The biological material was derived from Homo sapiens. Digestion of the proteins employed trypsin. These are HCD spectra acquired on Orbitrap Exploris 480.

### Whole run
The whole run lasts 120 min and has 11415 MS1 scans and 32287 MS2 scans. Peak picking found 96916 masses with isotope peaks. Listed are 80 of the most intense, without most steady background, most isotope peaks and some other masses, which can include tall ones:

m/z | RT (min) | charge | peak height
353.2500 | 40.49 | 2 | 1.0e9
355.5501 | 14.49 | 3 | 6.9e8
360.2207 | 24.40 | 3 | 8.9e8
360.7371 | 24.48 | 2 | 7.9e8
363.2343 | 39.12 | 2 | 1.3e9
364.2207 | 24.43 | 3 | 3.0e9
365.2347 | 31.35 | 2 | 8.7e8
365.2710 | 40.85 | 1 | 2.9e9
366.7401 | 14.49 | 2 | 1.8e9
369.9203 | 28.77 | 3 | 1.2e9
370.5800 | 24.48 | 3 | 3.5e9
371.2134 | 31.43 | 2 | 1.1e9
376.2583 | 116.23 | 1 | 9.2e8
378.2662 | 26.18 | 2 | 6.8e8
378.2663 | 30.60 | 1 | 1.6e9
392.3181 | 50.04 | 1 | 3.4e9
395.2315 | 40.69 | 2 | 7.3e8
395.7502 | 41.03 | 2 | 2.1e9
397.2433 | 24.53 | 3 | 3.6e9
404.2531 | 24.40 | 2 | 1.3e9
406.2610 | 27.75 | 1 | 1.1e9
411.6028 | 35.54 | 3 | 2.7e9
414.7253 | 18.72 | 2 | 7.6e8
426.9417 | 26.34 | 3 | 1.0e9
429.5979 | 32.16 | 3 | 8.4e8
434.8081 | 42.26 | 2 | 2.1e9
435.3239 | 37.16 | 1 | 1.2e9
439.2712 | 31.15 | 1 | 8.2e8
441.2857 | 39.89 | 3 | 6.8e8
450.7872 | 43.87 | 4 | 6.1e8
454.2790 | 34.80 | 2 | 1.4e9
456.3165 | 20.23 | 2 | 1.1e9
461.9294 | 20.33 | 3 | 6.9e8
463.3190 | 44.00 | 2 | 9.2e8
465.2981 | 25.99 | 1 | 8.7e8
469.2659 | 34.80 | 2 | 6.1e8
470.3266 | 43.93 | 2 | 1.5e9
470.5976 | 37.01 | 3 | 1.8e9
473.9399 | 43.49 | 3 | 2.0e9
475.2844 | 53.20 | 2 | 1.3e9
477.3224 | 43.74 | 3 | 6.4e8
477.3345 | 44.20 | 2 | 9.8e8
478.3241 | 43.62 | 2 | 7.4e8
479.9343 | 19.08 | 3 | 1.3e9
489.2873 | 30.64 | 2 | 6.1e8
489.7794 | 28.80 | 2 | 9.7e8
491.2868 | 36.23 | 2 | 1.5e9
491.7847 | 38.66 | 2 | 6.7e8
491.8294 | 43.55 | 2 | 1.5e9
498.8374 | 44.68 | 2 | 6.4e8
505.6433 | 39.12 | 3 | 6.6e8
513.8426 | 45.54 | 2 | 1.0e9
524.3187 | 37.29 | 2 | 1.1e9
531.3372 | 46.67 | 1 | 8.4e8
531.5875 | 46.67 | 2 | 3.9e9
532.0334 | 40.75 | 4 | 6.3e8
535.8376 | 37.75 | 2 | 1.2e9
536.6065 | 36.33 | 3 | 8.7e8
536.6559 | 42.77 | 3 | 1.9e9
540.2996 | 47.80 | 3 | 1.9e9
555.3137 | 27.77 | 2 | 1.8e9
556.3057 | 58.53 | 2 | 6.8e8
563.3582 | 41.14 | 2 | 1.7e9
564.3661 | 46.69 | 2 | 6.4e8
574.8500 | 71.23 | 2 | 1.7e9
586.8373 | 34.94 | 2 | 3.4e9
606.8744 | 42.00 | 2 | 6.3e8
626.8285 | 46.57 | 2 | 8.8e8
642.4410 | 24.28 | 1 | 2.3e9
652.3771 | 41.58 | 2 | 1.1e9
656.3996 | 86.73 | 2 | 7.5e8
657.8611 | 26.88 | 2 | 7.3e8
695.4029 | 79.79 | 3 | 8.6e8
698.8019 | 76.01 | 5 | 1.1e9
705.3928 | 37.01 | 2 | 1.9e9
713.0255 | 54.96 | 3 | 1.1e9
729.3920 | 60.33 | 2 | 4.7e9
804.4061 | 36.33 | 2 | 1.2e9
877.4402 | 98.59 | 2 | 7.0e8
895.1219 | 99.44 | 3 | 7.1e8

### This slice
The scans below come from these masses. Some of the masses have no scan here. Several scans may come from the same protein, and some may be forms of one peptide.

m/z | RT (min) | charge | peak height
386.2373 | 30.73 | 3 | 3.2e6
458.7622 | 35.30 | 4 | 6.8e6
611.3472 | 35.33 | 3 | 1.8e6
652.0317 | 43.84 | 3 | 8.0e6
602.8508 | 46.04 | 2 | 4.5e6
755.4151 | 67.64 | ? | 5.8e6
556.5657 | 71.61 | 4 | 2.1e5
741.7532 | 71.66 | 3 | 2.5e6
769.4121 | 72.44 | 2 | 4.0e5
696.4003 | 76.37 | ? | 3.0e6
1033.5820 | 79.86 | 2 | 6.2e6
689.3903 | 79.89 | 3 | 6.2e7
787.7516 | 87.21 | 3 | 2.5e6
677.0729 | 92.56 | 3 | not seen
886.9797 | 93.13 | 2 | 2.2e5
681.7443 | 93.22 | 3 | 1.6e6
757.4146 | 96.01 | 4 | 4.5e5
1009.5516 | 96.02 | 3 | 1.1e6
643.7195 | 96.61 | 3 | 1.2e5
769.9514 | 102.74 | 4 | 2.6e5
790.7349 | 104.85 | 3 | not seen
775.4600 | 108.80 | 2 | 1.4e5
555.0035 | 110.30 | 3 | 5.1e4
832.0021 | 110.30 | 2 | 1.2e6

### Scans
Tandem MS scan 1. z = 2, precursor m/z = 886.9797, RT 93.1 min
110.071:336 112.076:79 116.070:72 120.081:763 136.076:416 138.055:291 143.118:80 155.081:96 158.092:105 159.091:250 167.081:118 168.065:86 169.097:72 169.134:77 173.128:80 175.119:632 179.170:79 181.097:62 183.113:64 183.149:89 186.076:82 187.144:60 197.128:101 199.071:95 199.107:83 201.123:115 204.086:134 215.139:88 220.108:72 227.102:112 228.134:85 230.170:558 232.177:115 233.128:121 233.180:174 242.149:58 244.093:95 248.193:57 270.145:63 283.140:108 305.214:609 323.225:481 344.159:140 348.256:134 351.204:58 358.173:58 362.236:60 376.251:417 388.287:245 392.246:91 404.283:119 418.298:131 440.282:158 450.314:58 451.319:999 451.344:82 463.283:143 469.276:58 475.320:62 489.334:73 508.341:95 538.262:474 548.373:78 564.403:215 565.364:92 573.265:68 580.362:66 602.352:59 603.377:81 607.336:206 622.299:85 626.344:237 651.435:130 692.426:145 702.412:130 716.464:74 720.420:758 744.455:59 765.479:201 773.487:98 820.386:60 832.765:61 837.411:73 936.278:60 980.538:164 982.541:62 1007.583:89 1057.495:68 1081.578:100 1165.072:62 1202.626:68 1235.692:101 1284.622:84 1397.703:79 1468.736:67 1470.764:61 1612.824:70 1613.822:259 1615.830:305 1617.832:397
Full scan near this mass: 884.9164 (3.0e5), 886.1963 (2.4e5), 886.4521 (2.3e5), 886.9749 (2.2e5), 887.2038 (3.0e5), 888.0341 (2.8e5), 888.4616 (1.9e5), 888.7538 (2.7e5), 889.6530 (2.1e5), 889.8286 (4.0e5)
Peak identities: {"136.076": "imm. Y", "158.092": "y1-NH3", "175.119": "y1", "305.214": "intact tag", "348.256": "a1", "358.173": "y3-NH3", "376.251": "b1", "489.334": "b2", "538.262": "y4", "603.377": "b3", "716.464": "b4", "773.487": "b5", "820.386": "y7-NH3", "837.411": "y7", "1007.583": "b7", "1057.495": "y9", "1235.692": "b9", "1284.622": "y11", "1397.703": "y12"}
Candidate sequences:
1. [TMTpro]-ALNLGYALDYAQ[Deamidated]R [almost certain]
From: Collagen alpha-3(VI) chain (COL6A3, P12111)

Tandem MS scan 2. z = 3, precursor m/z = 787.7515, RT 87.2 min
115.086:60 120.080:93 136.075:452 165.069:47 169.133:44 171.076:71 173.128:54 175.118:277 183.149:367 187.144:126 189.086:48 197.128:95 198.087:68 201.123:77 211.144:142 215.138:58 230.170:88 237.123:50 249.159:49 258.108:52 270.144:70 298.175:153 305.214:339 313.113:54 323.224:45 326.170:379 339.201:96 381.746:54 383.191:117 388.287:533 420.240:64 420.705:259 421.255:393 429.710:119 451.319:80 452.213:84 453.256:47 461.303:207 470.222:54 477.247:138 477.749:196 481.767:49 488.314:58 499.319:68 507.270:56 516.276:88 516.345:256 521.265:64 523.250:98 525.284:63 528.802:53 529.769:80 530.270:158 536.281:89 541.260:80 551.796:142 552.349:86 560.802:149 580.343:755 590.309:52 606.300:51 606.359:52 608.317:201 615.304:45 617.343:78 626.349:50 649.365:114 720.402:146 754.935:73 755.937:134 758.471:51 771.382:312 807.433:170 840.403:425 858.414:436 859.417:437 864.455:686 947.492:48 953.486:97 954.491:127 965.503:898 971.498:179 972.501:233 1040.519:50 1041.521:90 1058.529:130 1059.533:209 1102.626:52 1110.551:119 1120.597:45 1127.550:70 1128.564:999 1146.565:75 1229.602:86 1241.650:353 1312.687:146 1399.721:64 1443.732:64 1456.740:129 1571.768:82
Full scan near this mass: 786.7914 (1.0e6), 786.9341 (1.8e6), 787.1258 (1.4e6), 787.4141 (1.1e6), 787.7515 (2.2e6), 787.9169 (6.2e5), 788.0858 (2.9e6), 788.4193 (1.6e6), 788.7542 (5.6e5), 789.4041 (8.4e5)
Peak identities: {"120.080": "imm. F", "136.075": "imm. Y", "175.118": "y1", "183.149": "int. PL-CO", "211.144": "int. PL", "305.214": "intact tag", "326.170": "int. PLD", "339.201": "b3^2", "383.191": "int. PLDG", "421.255": "y3", "453.256": "b5^2", "470.222": "int. PLDGS", "481.767": "b6^2", "516.276": "b7-H2O^2", "516.345": "b2-CH4SO", "525.284": "b7^2", "536.281": "y4", "541.260": "int. PLDGSA", "551.796": "b8-H2O^2", "552.349": "a2", "560.802": "b8^2", "580.343": "b2", "617.343": "b9^2", "649.365": "y5", "720.402": "y6", "758.471": "int. K[TMTpro]PLD", "807.433": "y7", "864.455": "y8", "947.492": "y9-H2O", "965.503": "y9", "1110.551": "y10-H2O", "1120.597": "b8", "1128.564": "y10", "1241.650": "y11", "1312.687": "y12", "1399.721": "y13", "1456.740": "y14", "1571.768": "y15"}
Candidate sequences:
1. M[Oxidation]K[TMTpro]PLDGSALYTGSALDFVR [almost certain]
From: Collagen alpha-3(VI) chain (COL6A3, P12111)

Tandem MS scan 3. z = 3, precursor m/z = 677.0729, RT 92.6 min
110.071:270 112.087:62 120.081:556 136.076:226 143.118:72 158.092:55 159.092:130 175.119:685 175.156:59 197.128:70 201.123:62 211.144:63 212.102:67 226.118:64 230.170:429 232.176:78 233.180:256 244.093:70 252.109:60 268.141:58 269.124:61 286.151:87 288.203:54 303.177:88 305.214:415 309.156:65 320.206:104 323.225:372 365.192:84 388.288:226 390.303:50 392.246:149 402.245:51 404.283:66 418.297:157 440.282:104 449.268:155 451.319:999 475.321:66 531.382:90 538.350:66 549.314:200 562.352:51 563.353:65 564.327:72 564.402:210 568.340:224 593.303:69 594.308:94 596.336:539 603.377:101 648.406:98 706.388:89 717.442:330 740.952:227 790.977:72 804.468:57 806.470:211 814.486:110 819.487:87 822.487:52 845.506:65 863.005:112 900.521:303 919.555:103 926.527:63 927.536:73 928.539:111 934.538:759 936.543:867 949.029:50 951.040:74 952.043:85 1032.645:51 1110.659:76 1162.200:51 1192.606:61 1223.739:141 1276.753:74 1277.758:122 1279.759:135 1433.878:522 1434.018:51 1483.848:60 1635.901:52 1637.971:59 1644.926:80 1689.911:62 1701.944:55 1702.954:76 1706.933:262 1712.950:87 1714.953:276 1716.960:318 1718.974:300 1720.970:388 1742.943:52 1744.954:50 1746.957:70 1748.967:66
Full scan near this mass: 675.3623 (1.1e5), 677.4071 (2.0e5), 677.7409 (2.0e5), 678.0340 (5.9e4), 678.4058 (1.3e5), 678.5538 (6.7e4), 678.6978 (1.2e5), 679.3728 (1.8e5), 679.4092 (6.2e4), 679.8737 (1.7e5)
Peak identities: {"112.087": "imm. R-NH3", "120.081": "imm. F", "158.092": "y1-NH3", "175.119": "y1", "286.151": "y2-NH3", "303.177": "y2", "305.214": "intact tag", "392.246": "b1", "402.245": "y3", "449.268": "b2", "549.314": "y4", "568.340": "a3", "596.336": "b3", "717.442": "y9^2", "740.952": "b8^2", "790.977": "y10^2", "806.470": "b5", "814.486": "b9^2", "819.487": "y11^2", "919.555": "b6", "1032.645": "int. PLLK[TMTpro]EF", "1110.659": "y6", "1223.739": "y7", "1433.878": "y9", "1637.971": "y11"}
Candidate sequences:
1. [TMTpro]-SGFPLLK[TMTpro]EFVQR [almost certain]
From: Collagen alpha-3(VI) chain (COL6A3, P12111)

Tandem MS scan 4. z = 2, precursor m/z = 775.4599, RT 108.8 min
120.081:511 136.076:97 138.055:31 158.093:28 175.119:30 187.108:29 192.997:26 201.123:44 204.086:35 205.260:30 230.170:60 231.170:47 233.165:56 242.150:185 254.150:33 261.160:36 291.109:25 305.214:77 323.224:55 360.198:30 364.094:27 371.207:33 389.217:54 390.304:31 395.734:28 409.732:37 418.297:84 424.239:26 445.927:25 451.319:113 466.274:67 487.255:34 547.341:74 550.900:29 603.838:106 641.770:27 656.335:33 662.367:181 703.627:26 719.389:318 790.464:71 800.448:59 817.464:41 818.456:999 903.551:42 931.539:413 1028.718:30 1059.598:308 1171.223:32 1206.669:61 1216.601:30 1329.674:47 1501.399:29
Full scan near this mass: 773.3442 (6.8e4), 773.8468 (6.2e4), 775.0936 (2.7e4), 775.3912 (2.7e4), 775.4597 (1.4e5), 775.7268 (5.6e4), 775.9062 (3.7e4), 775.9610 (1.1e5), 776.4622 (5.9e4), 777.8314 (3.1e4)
Peak identities: {"120.081": "imm. F", "231.170": "y2", "233.165": "int. FL-CO", "242.150": "int. LQ", "261.160": "int. FL", "305.214": "intact tag", "389.217": "int. LQF", "390.304": "a1", "418.297": "b1", "547.341": "b2", "662.367": "b3", "719.389": "b4", "790.464": "a5", "800.448": "b5-H2O", "818.456": "b5", "903.551": "a6", "931.539": "b6", "1059.598": "b7", "1206.669": "b8"}
Candidate sequences:
1. [TMTpro]-IEDGVLQFLVL [almost certain]
From: Collagen alpha-3(VI) chain (COL6A3, P12111)

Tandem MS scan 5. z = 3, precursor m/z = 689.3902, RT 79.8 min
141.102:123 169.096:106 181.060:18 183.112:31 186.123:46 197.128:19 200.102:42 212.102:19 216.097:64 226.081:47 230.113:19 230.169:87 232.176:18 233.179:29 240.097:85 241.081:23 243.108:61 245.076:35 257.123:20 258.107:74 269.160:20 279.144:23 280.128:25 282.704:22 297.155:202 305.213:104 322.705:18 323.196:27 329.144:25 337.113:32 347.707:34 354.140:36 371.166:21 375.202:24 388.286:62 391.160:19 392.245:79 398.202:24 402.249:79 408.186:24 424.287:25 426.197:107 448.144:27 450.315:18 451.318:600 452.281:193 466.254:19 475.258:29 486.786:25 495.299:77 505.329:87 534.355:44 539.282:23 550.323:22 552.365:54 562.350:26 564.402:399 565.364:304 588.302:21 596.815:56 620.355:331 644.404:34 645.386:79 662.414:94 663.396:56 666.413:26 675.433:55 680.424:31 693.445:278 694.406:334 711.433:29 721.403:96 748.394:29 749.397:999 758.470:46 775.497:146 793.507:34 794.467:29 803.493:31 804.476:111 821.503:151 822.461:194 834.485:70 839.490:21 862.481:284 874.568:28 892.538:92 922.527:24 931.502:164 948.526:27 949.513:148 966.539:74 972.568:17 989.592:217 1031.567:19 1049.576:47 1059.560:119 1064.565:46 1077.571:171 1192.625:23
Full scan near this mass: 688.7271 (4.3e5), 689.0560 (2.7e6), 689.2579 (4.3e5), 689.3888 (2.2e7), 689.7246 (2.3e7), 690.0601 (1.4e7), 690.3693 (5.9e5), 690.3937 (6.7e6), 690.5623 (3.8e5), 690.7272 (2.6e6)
Peak identities: {"141.102": "int. PA-CO", "169.096": "int. PA", "200.102": "int. AQ", "216.097": "int. SQ", "230.113": "int. QE-CO", "240.097": "int. QE-H2O", "245.076": "int. DE", "258.107": "int. QE", "282.704": "y2^2", "297.155": "int. QPA", "305.213": "intact tag", "329.144": "int. AQE", "392.245": "b1", "402.249": "y4-H2O^2", "426.197": "int. PAQE", "451.318": "y1", "486.786": "y6-NH3^2", "495.299": "y6^2", "505.329": "b2", "539.282": "int. PAQEL", "550.323": "y7-H2O^2", "564.402": "y2", "620.355": "b3", "675.433": "y3-H2O", "693.445": "y3", "721.403": "a4", "749.397": "b4", "803.493": "y4-H2O", "804.476": "y4-NH3", "821.503": "y4", "834.485": "a5", "862.481": "b5", "892.538": "y5", "931.502": "b6-H2O", "949.513": "b6", "972.568": "y6-NH3", "989.592": "y6", "1049.576": "a7", "1059.560": "b7-H2O", "1077.571": "b7"}
Candidate sequences:
1. [TMTpro]-SLDEISQPAQELK[TMTpro] [almost certain]
From: Collagen alpha-3(VI) chain (COL6A3, P12111)

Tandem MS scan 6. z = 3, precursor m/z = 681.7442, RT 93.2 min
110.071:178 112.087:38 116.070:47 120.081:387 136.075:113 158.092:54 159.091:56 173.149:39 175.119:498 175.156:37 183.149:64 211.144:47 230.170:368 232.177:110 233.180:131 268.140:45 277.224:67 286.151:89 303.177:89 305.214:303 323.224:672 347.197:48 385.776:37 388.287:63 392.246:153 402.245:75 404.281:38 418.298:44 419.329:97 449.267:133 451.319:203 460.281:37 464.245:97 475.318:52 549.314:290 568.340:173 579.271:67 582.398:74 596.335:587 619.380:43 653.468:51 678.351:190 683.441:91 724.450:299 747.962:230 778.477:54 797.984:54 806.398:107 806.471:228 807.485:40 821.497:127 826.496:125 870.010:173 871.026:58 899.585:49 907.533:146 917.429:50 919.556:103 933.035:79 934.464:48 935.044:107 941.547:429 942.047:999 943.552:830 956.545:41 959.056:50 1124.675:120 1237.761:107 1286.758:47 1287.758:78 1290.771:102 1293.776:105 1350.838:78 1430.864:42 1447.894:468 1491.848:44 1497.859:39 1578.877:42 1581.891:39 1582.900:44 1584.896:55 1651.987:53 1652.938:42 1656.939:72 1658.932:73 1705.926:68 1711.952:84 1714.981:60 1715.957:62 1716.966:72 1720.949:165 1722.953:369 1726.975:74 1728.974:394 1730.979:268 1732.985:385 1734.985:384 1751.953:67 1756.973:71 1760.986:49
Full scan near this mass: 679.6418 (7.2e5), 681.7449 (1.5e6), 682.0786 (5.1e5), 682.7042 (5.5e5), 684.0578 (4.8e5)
Against scan 3, this peptide measures about 14.01 Da heavier. Recurring here: that scan's b2, b3, b5, b6, y1, y2, y3 and y4. Moved by the same mass, divided by the ion's charge: scan 3's b8^2 to 747.962, b9^2 to 821.497, y6 to 1124.675, y7 to 1237.761, y9 to 1447.894.
Peak identities: {"112.087": "imm. R-NH3", "120.081": "imm. F", "158.092": "y1-NH3", "175.119": "y1", "286.151": "y2-NH3", "303.177": "y2", "305.214": "intact tag", "392.246": "b1", "402.245": "y3", "449.267": "b2", "549.314": "y4", "568.340": "a3", "596.335": "b3", "619.380": "y7^2", "724.450": "y9^2", "747.962": "b8^2", "778.477": "a5", "797.984": "y10^2", "806.471": "b5", "821.497": "b9^2", "826.496": "y11^2", "871.026": "b10^2", "899.585": "int. PLLK[TMTpro]E[Methyl]", "919.556": "b6", "1124.675": "y6", "1237.761": "y7", "1350.838": "y8", "1430.864": "y9-NH3", "1447.894": "y9", "1651.987": "y11"}
Candidate sequences:
1. [TMTpro]-SGFPLLK[TMTpro]E[Methyl]FVQR [highly likely]
From: Collagen alpha-3(VI) chain (COL6A3, P12111)

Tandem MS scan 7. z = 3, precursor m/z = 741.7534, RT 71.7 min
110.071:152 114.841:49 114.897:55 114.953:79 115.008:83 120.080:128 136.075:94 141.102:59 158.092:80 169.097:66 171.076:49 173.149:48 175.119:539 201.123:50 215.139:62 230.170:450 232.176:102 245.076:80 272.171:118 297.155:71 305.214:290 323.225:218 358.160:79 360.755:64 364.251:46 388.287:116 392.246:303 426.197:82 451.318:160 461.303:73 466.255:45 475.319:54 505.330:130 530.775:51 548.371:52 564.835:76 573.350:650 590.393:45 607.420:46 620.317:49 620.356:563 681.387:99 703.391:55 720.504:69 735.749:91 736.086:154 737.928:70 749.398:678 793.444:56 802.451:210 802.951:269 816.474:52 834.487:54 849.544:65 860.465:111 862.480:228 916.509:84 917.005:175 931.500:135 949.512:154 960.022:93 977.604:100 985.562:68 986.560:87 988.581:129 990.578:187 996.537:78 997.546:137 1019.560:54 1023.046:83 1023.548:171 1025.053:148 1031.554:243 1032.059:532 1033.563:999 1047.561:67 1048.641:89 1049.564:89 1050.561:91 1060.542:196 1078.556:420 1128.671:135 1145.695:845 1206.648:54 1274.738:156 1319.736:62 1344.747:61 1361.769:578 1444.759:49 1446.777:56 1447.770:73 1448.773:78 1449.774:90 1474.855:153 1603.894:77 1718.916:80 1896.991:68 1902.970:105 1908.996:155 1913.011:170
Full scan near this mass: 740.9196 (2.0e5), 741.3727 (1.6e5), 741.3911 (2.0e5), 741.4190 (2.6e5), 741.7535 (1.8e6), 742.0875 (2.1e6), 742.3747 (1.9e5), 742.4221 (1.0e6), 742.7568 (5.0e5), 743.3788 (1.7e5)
Compared with scan 5, the neutral mass is about 157.09 Da heavier. Recurring here: scan 5's b1, b2, b3, b4, b5 and b6.
Peak identities: {"141.102": "int. PA-CO", "158.092": "y1-NH3", "169.097": "int. PA", "175.119": "y1", "201.123": "int. IS", "245.076": "int. DE", "297.155": "int. PAQ", "305.214": "intact tag", "358.160": "int. LDE", "360.755": "y3^2", "364.251": "a1", "392.246": "b1", "426.197": "int. Q[Deamidated]PAQ", "505.330": "b2", "564.835": "y7-NH3^2", "573.350": "y7^2", "590.393": "y2-NH3", "607.420": "y2", "620.356": "b3", "681.387": "y9^2", "720.504": "y3", "735.749": "p-H2O^3", "736.086": "p-H2O^3 13C", "737.928": "y10^2", "749.398": "b4", "793.444": "y11-H2O^2", "802.451": "y11^2", "802.951": "y11^2 13C", "834.487": "a5", "849.544": "y4", "862.480": "b5", "916.509": "y13^2", "917.005": "y13^2 13C", "931.500": "b6-H2O", "949.512": "b6", "977.604": "y5", "1048.641": "y6", "1050.561": "a7", "1060.542": "b7-H2O", "1078.556": "b7", "1128.671": "y7-NH3", "1145.695": "y7", "1274.738": "y8", "1344.747": "y9-NH3", "1361.769": "y9", "1474.855": "y10", "1603.894": "y11", "1718.916": "y12"}
Candidate sequences:
1. [TMTpro]-SLDEISQ[Deamidated]PAQELK[TMTpro]R [almost certain]
From: Collagen alpha-3(VI) chain (COL6A3, P12111)

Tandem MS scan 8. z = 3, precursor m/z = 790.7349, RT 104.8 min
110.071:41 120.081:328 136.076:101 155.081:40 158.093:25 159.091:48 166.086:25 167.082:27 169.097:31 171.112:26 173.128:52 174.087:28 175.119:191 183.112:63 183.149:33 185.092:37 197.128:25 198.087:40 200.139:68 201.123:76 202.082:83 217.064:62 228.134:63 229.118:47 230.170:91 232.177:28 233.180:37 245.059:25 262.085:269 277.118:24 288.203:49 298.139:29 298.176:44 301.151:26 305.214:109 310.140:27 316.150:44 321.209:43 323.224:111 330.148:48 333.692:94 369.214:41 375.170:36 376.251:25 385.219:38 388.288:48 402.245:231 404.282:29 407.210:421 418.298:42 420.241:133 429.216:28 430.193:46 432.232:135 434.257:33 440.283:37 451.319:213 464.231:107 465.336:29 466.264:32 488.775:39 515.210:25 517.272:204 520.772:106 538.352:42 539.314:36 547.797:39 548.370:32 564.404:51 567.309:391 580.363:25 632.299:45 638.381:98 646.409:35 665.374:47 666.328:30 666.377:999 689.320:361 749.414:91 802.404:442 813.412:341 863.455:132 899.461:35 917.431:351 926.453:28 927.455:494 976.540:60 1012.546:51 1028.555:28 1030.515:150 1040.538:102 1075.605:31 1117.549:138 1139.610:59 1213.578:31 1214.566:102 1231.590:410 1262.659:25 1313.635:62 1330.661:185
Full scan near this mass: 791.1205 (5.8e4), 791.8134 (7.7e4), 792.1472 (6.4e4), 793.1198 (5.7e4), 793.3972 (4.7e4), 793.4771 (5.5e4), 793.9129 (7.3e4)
Peak identities: {"120.081": "imm. F", "158.093": "y1-NH3", "171.112": "int. IG", "173.128": "int. SL-CO", "174.087": "int. NS-CO", "175.119": "y1", "183.112": "int. SL-H2O", "200.139": "int. NL-CO", "201.123": "int. SL", "202.082": "int. NS", "228.134": "int. NL", "229.118": "int. LD", "262.085": "int. M[Oxidation]N", "288.203": "y2", "298.139": "int. SLD-H2O", "301.151": "int. VNS", "305.214": "intact tag", "316.150": "int. SLD", "375.170": "int. M[Oxidation]NL", "385.219": "y3-NH3", "402.245": "y3", "420.241": "b1", "430.193": "int. NSLD", "517.272": "y4", "539.314": "a2", "567.309": "b2", "632.299": "y5", "638.381": "a3", "666.377": "b3", "689.320": "y6", "749.414": "b4-CH4SO", "802.404": "y7", "813.412": "b4", "863.455": "b5-CH4SO", "899.461": "a5", "917.431": "y8", "927.455": "b5", "976.540": "b6-CH4SO", "1012.546": "a6", "1030.515": "y9", "1040.538": "b6", "1075.605": "b7-CH4SO", "1117.549": "y10", "1139.610": "b7", "1213.578": "y11-H2O", "1214.566": "y11-NH3", "1231.590": "y11", "1313.635": "y12-NH3", "1330.661": "y12"}
Candidate sequences:
1. [TMTpro]-DFVM[Oxidation]NLVNSLDIGN[Deamidated]DNIR [almost certain]
From: Collagen alpha-3(VI) chain (COL6A3, P12111)

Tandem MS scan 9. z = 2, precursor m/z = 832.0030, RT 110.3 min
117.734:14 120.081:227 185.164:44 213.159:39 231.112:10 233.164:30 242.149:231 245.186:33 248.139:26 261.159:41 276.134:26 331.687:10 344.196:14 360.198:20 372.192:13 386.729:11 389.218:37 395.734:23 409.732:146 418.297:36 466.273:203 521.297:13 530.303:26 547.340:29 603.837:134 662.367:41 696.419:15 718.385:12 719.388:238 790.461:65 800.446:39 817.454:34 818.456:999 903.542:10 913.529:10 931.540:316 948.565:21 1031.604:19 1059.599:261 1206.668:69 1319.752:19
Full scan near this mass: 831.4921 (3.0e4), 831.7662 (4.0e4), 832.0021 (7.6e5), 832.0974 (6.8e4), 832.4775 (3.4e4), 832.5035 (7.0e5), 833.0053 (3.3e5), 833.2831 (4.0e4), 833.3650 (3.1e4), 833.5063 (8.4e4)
Against scan 4, this peptide measures about 113.09 Da heavier. Recurring here: that scan's b1, b2, b3, b4, b5, b6, b7 and b8.
Peak identities: {"120.081": "imm. F", "185.164": "int. VL-CO", "213.159": "int. VL", "233.164": "int. FL-CO", "242.149": "int. LQ", "245.186": "y2", "248.139": "int. QF-CO", "261.159": "int. FL", "276.134": "int. QF", "389.218": "int. LQF", "418.297": "b1", "547.340": "b2", "662.367": "b3", "719.388": "b4", "790.461": "a5", "800.446": "b5-H2O", "818.456": "b5", "903.542": "a6", "913.529": "b6-H2O", "931.540": "b6", "1031.604": "a7", "1059.599": "b7", "1206.668": "b8", "1319.752": "b9"}
Candidate sequences:
1. [TMTpro]-IEDGVLQFLVLL [almost certain]
From: Collagen alpha-3(VI) chain (COL6A3, P12111)

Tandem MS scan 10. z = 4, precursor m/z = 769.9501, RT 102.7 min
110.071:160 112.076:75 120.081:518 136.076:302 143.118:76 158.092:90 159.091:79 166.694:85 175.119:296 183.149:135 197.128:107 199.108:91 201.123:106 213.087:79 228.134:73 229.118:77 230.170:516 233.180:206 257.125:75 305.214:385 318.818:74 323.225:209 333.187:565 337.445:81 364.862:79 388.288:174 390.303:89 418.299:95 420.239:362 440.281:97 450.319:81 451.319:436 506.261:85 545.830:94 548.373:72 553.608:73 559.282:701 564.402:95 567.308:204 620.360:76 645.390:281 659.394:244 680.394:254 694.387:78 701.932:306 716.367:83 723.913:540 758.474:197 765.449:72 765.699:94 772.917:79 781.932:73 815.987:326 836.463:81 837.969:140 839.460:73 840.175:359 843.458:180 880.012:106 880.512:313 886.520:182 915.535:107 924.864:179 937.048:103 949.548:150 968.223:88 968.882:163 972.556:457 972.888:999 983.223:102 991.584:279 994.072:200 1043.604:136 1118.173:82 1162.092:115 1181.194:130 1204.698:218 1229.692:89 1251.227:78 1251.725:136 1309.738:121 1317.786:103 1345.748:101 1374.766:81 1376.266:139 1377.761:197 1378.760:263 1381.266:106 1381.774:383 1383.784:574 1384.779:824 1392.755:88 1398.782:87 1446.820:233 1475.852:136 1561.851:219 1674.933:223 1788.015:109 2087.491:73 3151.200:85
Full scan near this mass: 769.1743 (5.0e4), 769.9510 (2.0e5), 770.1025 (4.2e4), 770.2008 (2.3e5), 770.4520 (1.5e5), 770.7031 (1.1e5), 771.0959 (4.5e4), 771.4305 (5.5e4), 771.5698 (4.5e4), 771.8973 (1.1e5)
Peak identities: no assignments
Candidate sequences: no peptide assigned

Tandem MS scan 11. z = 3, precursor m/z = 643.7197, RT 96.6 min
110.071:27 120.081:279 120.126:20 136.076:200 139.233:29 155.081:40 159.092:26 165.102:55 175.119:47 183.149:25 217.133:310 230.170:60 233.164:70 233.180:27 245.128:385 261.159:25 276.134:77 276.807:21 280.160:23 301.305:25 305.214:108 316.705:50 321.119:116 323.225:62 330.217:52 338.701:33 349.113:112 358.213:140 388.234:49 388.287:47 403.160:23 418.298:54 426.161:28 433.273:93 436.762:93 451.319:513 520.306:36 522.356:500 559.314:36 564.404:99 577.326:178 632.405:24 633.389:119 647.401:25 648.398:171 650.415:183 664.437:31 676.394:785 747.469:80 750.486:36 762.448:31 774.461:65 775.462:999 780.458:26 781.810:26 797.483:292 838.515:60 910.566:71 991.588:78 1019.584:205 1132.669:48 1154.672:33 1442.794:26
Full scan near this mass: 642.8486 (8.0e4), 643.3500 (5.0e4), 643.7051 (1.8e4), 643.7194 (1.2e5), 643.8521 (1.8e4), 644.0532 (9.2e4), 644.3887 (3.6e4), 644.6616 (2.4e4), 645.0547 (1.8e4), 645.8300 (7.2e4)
Peak identities: {"120.081": "imm. F", "217.133": "int. PF-CO", "233.164": "int. FI-CO", "245.128": "int. PF", "261.159": "int. FI", "276.134": "int. FQ", "305.214": "intact tag", "358.213": "int. PFI", "433.273": "b1", "451.319": "y1", "520.306": "b2", "522.356": "y2", "559.314": "b3-H2O", "577.326": "b3", "632.405": "y3-H2O", "633.389": "y3-NH3", "648.398": "a4", "650.415": "y3", "676.394": "b4", "747.469": "a5", "775.462": "b5", "780.458": "y4-NH3", "797.483": "y4", "910.566": "y5", "991.588": "a7", "1019.584": "b7", "1132.669": "b8"}
Candidate sequences:
1. [TMTpro]-QSGVVPFIFQAK[TMTpro] [almost certain]
From: Collagen alpha-3(VI) chain (COL6A3, P12111)

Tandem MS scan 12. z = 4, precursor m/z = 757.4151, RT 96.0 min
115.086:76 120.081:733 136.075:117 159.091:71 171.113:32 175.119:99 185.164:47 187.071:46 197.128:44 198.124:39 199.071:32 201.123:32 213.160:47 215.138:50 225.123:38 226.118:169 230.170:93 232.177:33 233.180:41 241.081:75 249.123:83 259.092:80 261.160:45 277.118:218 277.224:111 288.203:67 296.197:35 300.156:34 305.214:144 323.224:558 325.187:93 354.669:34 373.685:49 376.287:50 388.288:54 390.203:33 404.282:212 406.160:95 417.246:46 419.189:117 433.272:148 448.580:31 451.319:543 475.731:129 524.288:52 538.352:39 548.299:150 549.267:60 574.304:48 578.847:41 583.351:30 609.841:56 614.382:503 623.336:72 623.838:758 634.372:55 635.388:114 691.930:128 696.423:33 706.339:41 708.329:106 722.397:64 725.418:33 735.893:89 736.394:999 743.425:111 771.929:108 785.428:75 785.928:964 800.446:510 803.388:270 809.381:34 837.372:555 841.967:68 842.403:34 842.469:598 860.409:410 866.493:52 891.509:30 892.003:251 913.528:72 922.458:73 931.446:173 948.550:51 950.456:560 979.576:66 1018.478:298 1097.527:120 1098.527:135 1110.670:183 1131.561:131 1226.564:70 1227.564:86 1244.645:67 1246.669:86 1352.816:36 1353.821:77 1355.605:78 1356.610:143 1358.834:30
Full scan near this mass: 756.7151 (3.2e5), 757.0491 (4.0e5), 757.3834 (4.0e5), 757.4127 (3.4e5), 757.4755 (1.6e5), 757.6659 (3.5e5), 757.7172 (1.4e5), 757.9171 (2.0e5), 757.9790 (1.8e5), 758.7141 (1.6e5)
Peak identities: {"175.119": "y1", "226.118": "int. AGP", "288.203": "y2", "305.214": "intact tag", "325.187": "int. VPQ", "417.246": "y3", "433.272": "b2", "574.304": "b9^2", "623.838": "b10^2", "706.339": "y6", "736.394": "b12^2", "785.928": "b13^2", "803.388": "y7", "842.403": "y8-H2O", "842.469": "b14^2", "860.409": "y8", "892.003": "b15^2", "931.446": "y9", "948.550": "b16^2", "1018.478": "y10", "1131.561": "y11", "1244.645": "y12", "1246.669": "b10"}
Candidate sequences:
1. [TMTpro]-AGGSRVEEGVPQVLVLISAGPSSDEIR [almost certain]
From: Collagen alpha-3(VI) chain (COL6A3, P12111)

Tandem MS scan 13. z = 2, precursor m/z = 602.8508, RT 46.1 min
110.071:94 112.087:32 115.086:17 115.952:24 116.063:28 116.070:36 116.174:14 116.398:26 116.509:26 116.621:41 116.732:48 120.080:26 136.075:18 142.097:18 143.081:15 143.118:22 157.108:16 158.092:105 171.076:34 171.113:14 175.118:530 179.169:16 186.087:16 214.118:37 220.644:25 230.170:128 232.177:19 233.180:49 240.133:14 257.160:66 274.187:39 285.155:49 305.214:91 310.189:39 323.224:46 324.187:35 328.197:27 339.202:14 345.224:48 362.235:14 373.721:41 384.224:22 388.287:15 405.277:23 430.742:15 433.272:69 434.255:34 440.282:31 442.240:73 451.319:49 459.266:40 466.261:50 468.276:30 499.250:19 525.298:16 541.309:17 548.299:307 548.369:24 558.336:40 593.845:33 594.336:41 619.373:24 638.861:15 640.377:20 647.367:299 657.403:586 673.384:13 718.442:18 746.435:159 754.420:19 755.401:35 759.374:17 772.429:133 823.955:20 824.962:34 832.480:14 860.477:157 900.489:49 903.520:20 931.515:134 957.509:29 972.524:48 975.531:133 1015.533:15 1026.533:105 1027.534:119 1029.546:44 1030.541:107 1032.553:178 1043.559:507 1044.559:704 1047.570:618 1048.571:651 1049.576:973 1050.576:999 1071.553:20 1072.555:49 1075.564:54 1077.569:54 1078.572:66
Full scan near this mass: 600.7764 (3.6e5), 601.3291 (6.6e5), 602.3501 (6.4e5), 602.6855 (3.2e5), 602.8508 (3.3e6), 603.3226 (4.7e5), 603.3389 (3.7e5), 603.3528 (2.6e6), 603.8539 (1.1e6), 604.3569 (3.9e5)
Peak identities: {"112.087": "imm. R-NH3", "157.108": "y1-H2O", "158.092": "y1-NH3", "175.118": "y1", "257.160": "y2-NH3", "274.187": "y2", "285.155": "int. VNA", "305.214": "intact tag", "328.197": "y3-NH3", "345.224": "y3", "384.224": "int. VVNA", "405.277": "a1", "433.272": "b1", "442.240": "y4-NH3", "459.266": "y4", "541.309": "y5-NH3", "548.299": "b2", "558.336": "y5", "593.845": "p-H2O^2", "594.336": "p-NH3^2", "619.373": "a3", "640.377": "y6-NH3", "647.367": "b3", "657.403": "y6", "718.442": "a4", "746.435": "b4", "754.420": "y7-H2O", "755.401": "y7-NH3", "772.429": "y7", "832.480": "a5", "860.477": "b5", "903.520": "a6", "931.515": "b6"}
Candidate sequences:
1. [TMTpro]-QDVVNAVR [almost certain]
From: Collagen alpha-3(VI) chain (COL6A3, P12111)

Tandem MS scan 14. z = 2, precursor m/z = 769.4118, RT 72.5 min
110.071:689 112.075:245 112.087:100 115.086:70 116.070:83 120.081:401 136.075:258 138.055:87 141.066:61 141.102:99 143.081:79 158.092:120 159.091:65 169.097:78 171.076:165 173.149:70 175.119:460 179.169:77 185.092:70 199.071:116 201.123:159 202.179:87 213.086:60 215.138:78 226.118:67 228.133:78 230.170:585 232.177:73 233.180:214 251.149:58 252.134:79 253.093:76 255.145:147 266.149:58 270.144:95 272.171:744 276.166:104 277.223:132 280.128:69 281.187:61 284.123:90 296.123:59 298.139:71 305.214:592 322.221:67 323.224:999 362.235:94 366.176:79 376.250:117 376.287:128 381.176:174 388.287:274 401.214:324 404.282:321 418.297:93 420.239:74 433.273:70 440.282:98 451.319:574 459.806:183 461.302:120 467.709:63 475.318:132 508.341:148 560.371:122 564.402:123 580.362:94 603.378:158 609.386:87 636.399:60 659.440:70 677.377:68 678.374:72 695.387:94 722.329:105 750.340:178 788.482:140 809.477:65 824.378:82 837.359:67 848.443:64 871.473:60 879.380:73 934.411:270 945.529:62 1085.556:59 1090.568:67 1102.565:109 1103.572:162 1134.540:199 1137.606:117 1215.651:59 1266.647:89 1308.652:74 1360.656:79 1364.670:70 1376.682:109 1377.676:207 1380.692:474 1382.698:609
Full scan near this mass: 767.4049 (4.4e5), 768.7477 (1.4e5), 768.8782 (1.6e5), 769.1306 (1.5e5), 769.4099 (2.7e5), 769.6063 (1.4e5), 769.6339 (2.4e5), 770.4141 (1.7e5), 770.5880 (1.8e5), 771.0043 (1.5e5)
Peak identities: {"112.087": "imm. R-NH3", "120.081": "imm. F", "158.092": "y1-NH3", "175.119": "y1", "255.145": "y2-NH3", "272.171": "y2", "305.214": "intact tag", "376.287": "a1", "401.214": "y3", "404.282": "b1", "461.302": "b2", "560.371": "b3", "659.440": "b4", "750.340": "y6", "788.482": "b5", "879.380": "y7", "1134.540": "y10", "1137.606": "b8", "1266.647": "b9"}
Candidate sequences:
1. [TMTpro]-VGVVQ[Deamidated]FSDEPR [almost certain]
From: Collagen alpha-3(VI) chain (COL6A3, P12111)

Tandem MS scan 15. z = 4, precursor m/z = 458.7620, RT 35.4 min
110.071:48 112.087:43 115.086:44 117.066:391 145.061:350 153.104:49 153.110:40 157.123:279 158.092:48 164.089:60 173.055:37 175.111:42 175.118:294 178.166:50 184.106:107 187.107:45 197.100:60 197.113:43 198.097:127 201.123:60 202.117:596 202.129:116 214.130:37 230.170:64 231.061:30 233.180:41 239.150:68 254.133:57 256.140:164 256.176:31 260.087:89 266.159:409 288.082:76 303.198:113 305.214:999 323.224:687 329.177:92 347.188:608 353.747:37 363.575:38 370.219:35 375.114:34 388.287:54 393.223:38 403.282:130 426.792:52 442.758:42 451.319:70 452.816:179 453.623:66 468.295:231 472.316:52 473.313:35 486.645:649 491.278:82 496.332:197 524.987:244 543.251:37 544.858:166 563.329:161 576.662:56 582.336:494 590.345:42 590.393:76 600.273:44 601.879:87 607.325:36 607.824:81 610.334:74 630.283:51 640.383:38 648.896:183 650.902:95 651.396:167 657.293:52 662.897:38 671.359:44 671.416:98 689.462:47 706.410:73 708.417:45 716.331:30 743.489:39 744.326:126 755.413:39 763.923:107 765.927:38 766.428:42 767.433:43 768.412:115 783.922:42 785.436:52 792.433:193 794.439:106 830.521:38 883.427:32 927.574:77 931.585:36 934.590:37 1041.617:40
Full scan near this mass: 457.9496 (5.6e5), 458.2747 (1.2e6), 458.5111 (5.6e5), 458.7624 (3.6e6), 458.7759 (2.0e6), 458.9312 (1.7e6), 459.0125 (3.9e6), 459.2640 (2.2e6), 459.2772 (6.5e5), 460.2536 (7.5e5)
Peak identities: {"112.087": "imm. R-NH3", "117.066": "a2", "145.061": "b2", "158.092": "y1-NH3", "175.118": "y1", "260.087": "b3", "288.082": "int. GDD", "305.214": "intact tag", "353.747": "y3^2", "363.575": "y7^3", "370.219": "int. VRN", "375.114": "b4", "403.282": "y4^2", "452.816": "y5^2", "453.623": "y9^3", "486.645": "y10^3", "496.332": "y6^2", "524.987": "y11^3", "544.858": "y7^2", "563.329": "y12^3", "582.336": "y13^3", "590.393": "y2-NH3", "601.879": "y8^2", "630.283": "b6", "671.416": "y9-NH3^2", "689.462": "y3-NH3", "716.331": "a7", "744.326": "b7"}
Candidate sequences:
1. SGDDVRNPSVVVK[TMTpro]R [almost certain]
From: Collagen alpha-3(VI) chain (COL6A3, P12111)

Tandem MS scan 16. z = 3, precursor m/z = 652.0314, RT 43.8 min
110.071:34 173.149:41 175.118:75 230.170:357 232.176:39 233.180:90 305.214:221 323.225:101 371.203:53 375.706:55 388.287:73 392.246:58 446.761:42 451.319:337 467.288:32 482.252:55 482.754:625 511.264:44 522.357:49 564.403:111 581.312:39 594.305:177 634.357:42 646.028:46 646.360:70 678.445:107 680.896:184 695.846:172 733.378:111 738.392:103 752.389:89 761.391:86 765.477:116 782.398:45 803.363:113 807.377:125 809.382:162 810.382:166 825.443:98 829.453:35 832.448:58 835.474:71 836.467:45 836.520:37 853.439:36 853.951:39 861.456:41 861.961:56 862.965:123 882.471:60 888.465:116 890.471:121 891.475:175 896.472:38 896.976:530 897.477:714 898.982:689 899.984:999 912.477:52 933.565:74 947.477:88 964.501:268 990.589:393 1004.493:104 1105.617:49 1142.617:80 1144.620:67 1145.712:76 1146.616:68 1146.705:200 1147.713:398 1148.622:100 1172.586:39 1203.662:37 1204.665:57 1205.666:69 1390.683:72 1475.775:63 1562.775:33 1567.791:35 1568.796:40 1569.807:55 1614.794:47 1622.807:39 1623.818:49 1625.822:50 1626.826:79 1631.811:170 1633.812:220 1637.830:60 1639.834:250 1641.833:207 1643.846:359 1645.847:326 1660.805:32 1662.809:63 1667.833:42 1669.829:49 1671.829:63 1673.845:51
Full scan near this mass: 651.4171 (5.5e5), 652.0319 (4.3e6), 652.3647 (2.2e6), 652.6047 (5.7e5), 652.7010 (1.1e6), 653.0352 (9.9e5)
Peak identities: {"305.214": "intact tag", "371.203": "int. DRV", "375.706": "b4^2", "392.246": "b1", "451.319": "y1", "467.288": "y6^2", "482.754": "b6^2", "511.264": "b7^2", "564.403": "y2", "594.305": "b3", "646.028": "p-H2O^3", "646.360": "p-NH3^3", "678.445": "y3", "680.896": "y10^2", "695.846": "b11^2", "733.378": "b4-NH3", "752.389": "b12^2", "765.477": "y4", "832.448": "b5-NH3", "836.520": "y5", "933.565": "y6", "947.477": "b6-NH3", "964.501": "b6", "990.589": "y7", "1004.493": "b7-NH3", "1105.617": "y8", "1172.586": "b9-NH3", "1390.683": "b11"}
Candidate sequences:
1. [TMTpro]-SSDRVDGPASNLK[TMTpro] [almost certain]
From: Collagen alpha-3(VI) chain (COL6A3, P12111)

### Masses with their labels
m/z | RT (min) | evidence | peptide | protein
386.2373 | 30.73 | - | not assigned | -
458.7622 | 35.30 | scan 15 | SGDDVRNPSVVVK[TMTpro]R | COL6A3
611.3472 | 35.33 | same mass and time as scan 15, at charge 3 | SGDDVRNPSVVVK[TMTpro]R | COL6A3
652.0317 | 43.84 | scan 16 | [TMTpro]-SSDRVDGPASNLK[TMTpro] | COL6A3
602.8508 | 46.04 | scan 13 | [TMTpro]-QDVVNAVR | COL6A3
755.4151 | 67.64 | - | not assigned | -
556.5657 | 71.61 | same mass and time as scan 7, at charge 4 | [TMTpro]-SLDEISQ[Deamidated]PAQELK[TMTpro]R | COL6A3
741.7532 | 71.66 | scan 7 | [TMTpro]-SLDEISQ[Deamidated]PAQELK[TMTpro]R | COL6A3
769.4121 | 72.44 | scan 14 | [TMTpro]-VGVVQ[Deamidated]FSDEPR | COL6A3
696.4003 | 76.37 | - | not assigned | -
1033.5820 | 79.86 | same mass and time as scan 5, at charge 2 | [TMTpro]-SLDEISQPAQELK[TMTpro] | COL6A3
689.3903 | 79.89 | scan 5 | [TMTpro]-SLDEISQPAQELK[TMTpro] | COL6A3
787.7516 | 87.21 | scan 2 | M[Oxidation]K[TMTpro]PLDGSALYTGSALDFVR | COL6A3
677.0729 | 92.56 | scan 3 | [TMTpro]-SGFPLLK[TMTpro]EFVQR | COL6A3
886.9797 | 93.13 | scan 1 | [TMTpro]-ALNLGYALDYAQ[Deamidated]R | COL6A3
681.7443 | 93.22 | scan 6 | [TMTpro]-SGFPLLK[TMTpro]E[Methyl]FVQR | COL6A3
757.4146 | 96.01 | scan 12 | [TMTpro]-AGGSRVEEGVPQVLVLISAGPSSDEIR | COL6A3
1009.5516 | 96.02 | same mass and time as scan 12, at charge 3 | [TMTpro]-AGGSRVEEGVPQVLVLISAGPSSDEIR | COL6A3
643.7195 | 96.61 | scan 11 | [TMTpro]-QSGVVPFIFQAK[TMTpro] | COL6A3
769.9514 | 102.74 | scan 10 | not assigned | -
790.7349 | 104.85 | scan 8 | [TMTpro]-DFVM[Oxidation]NLVNSLDIGN[Deamidated]DNIR | COL6A3
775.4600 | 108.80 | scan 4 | [TMTpro]-IEDGVLQFLVL | COL6A3
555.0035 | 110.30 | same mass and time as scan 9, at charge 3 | [TMTpro]-IEDGVLQFLVLL | COL6A3
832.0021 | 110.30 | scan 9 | [TMTpro]-IEDGVLQFLVLL | COL6A3

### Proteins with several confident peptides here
- Scans 1, 2, 3, 4, 5, 6, 7, 8, 9, 11, 12, 13, 14, 15 and 16: 14 peptides of Collagen alpha-3(VI) chain (COL6A3, P12111). These scans cover residues 281-291, 337-363, 515-533, 561-574, 660-677, 913-925, 936-947, 952-976, 1042-1053, 1089-1096 and 1144-1157 of its 3177 residues.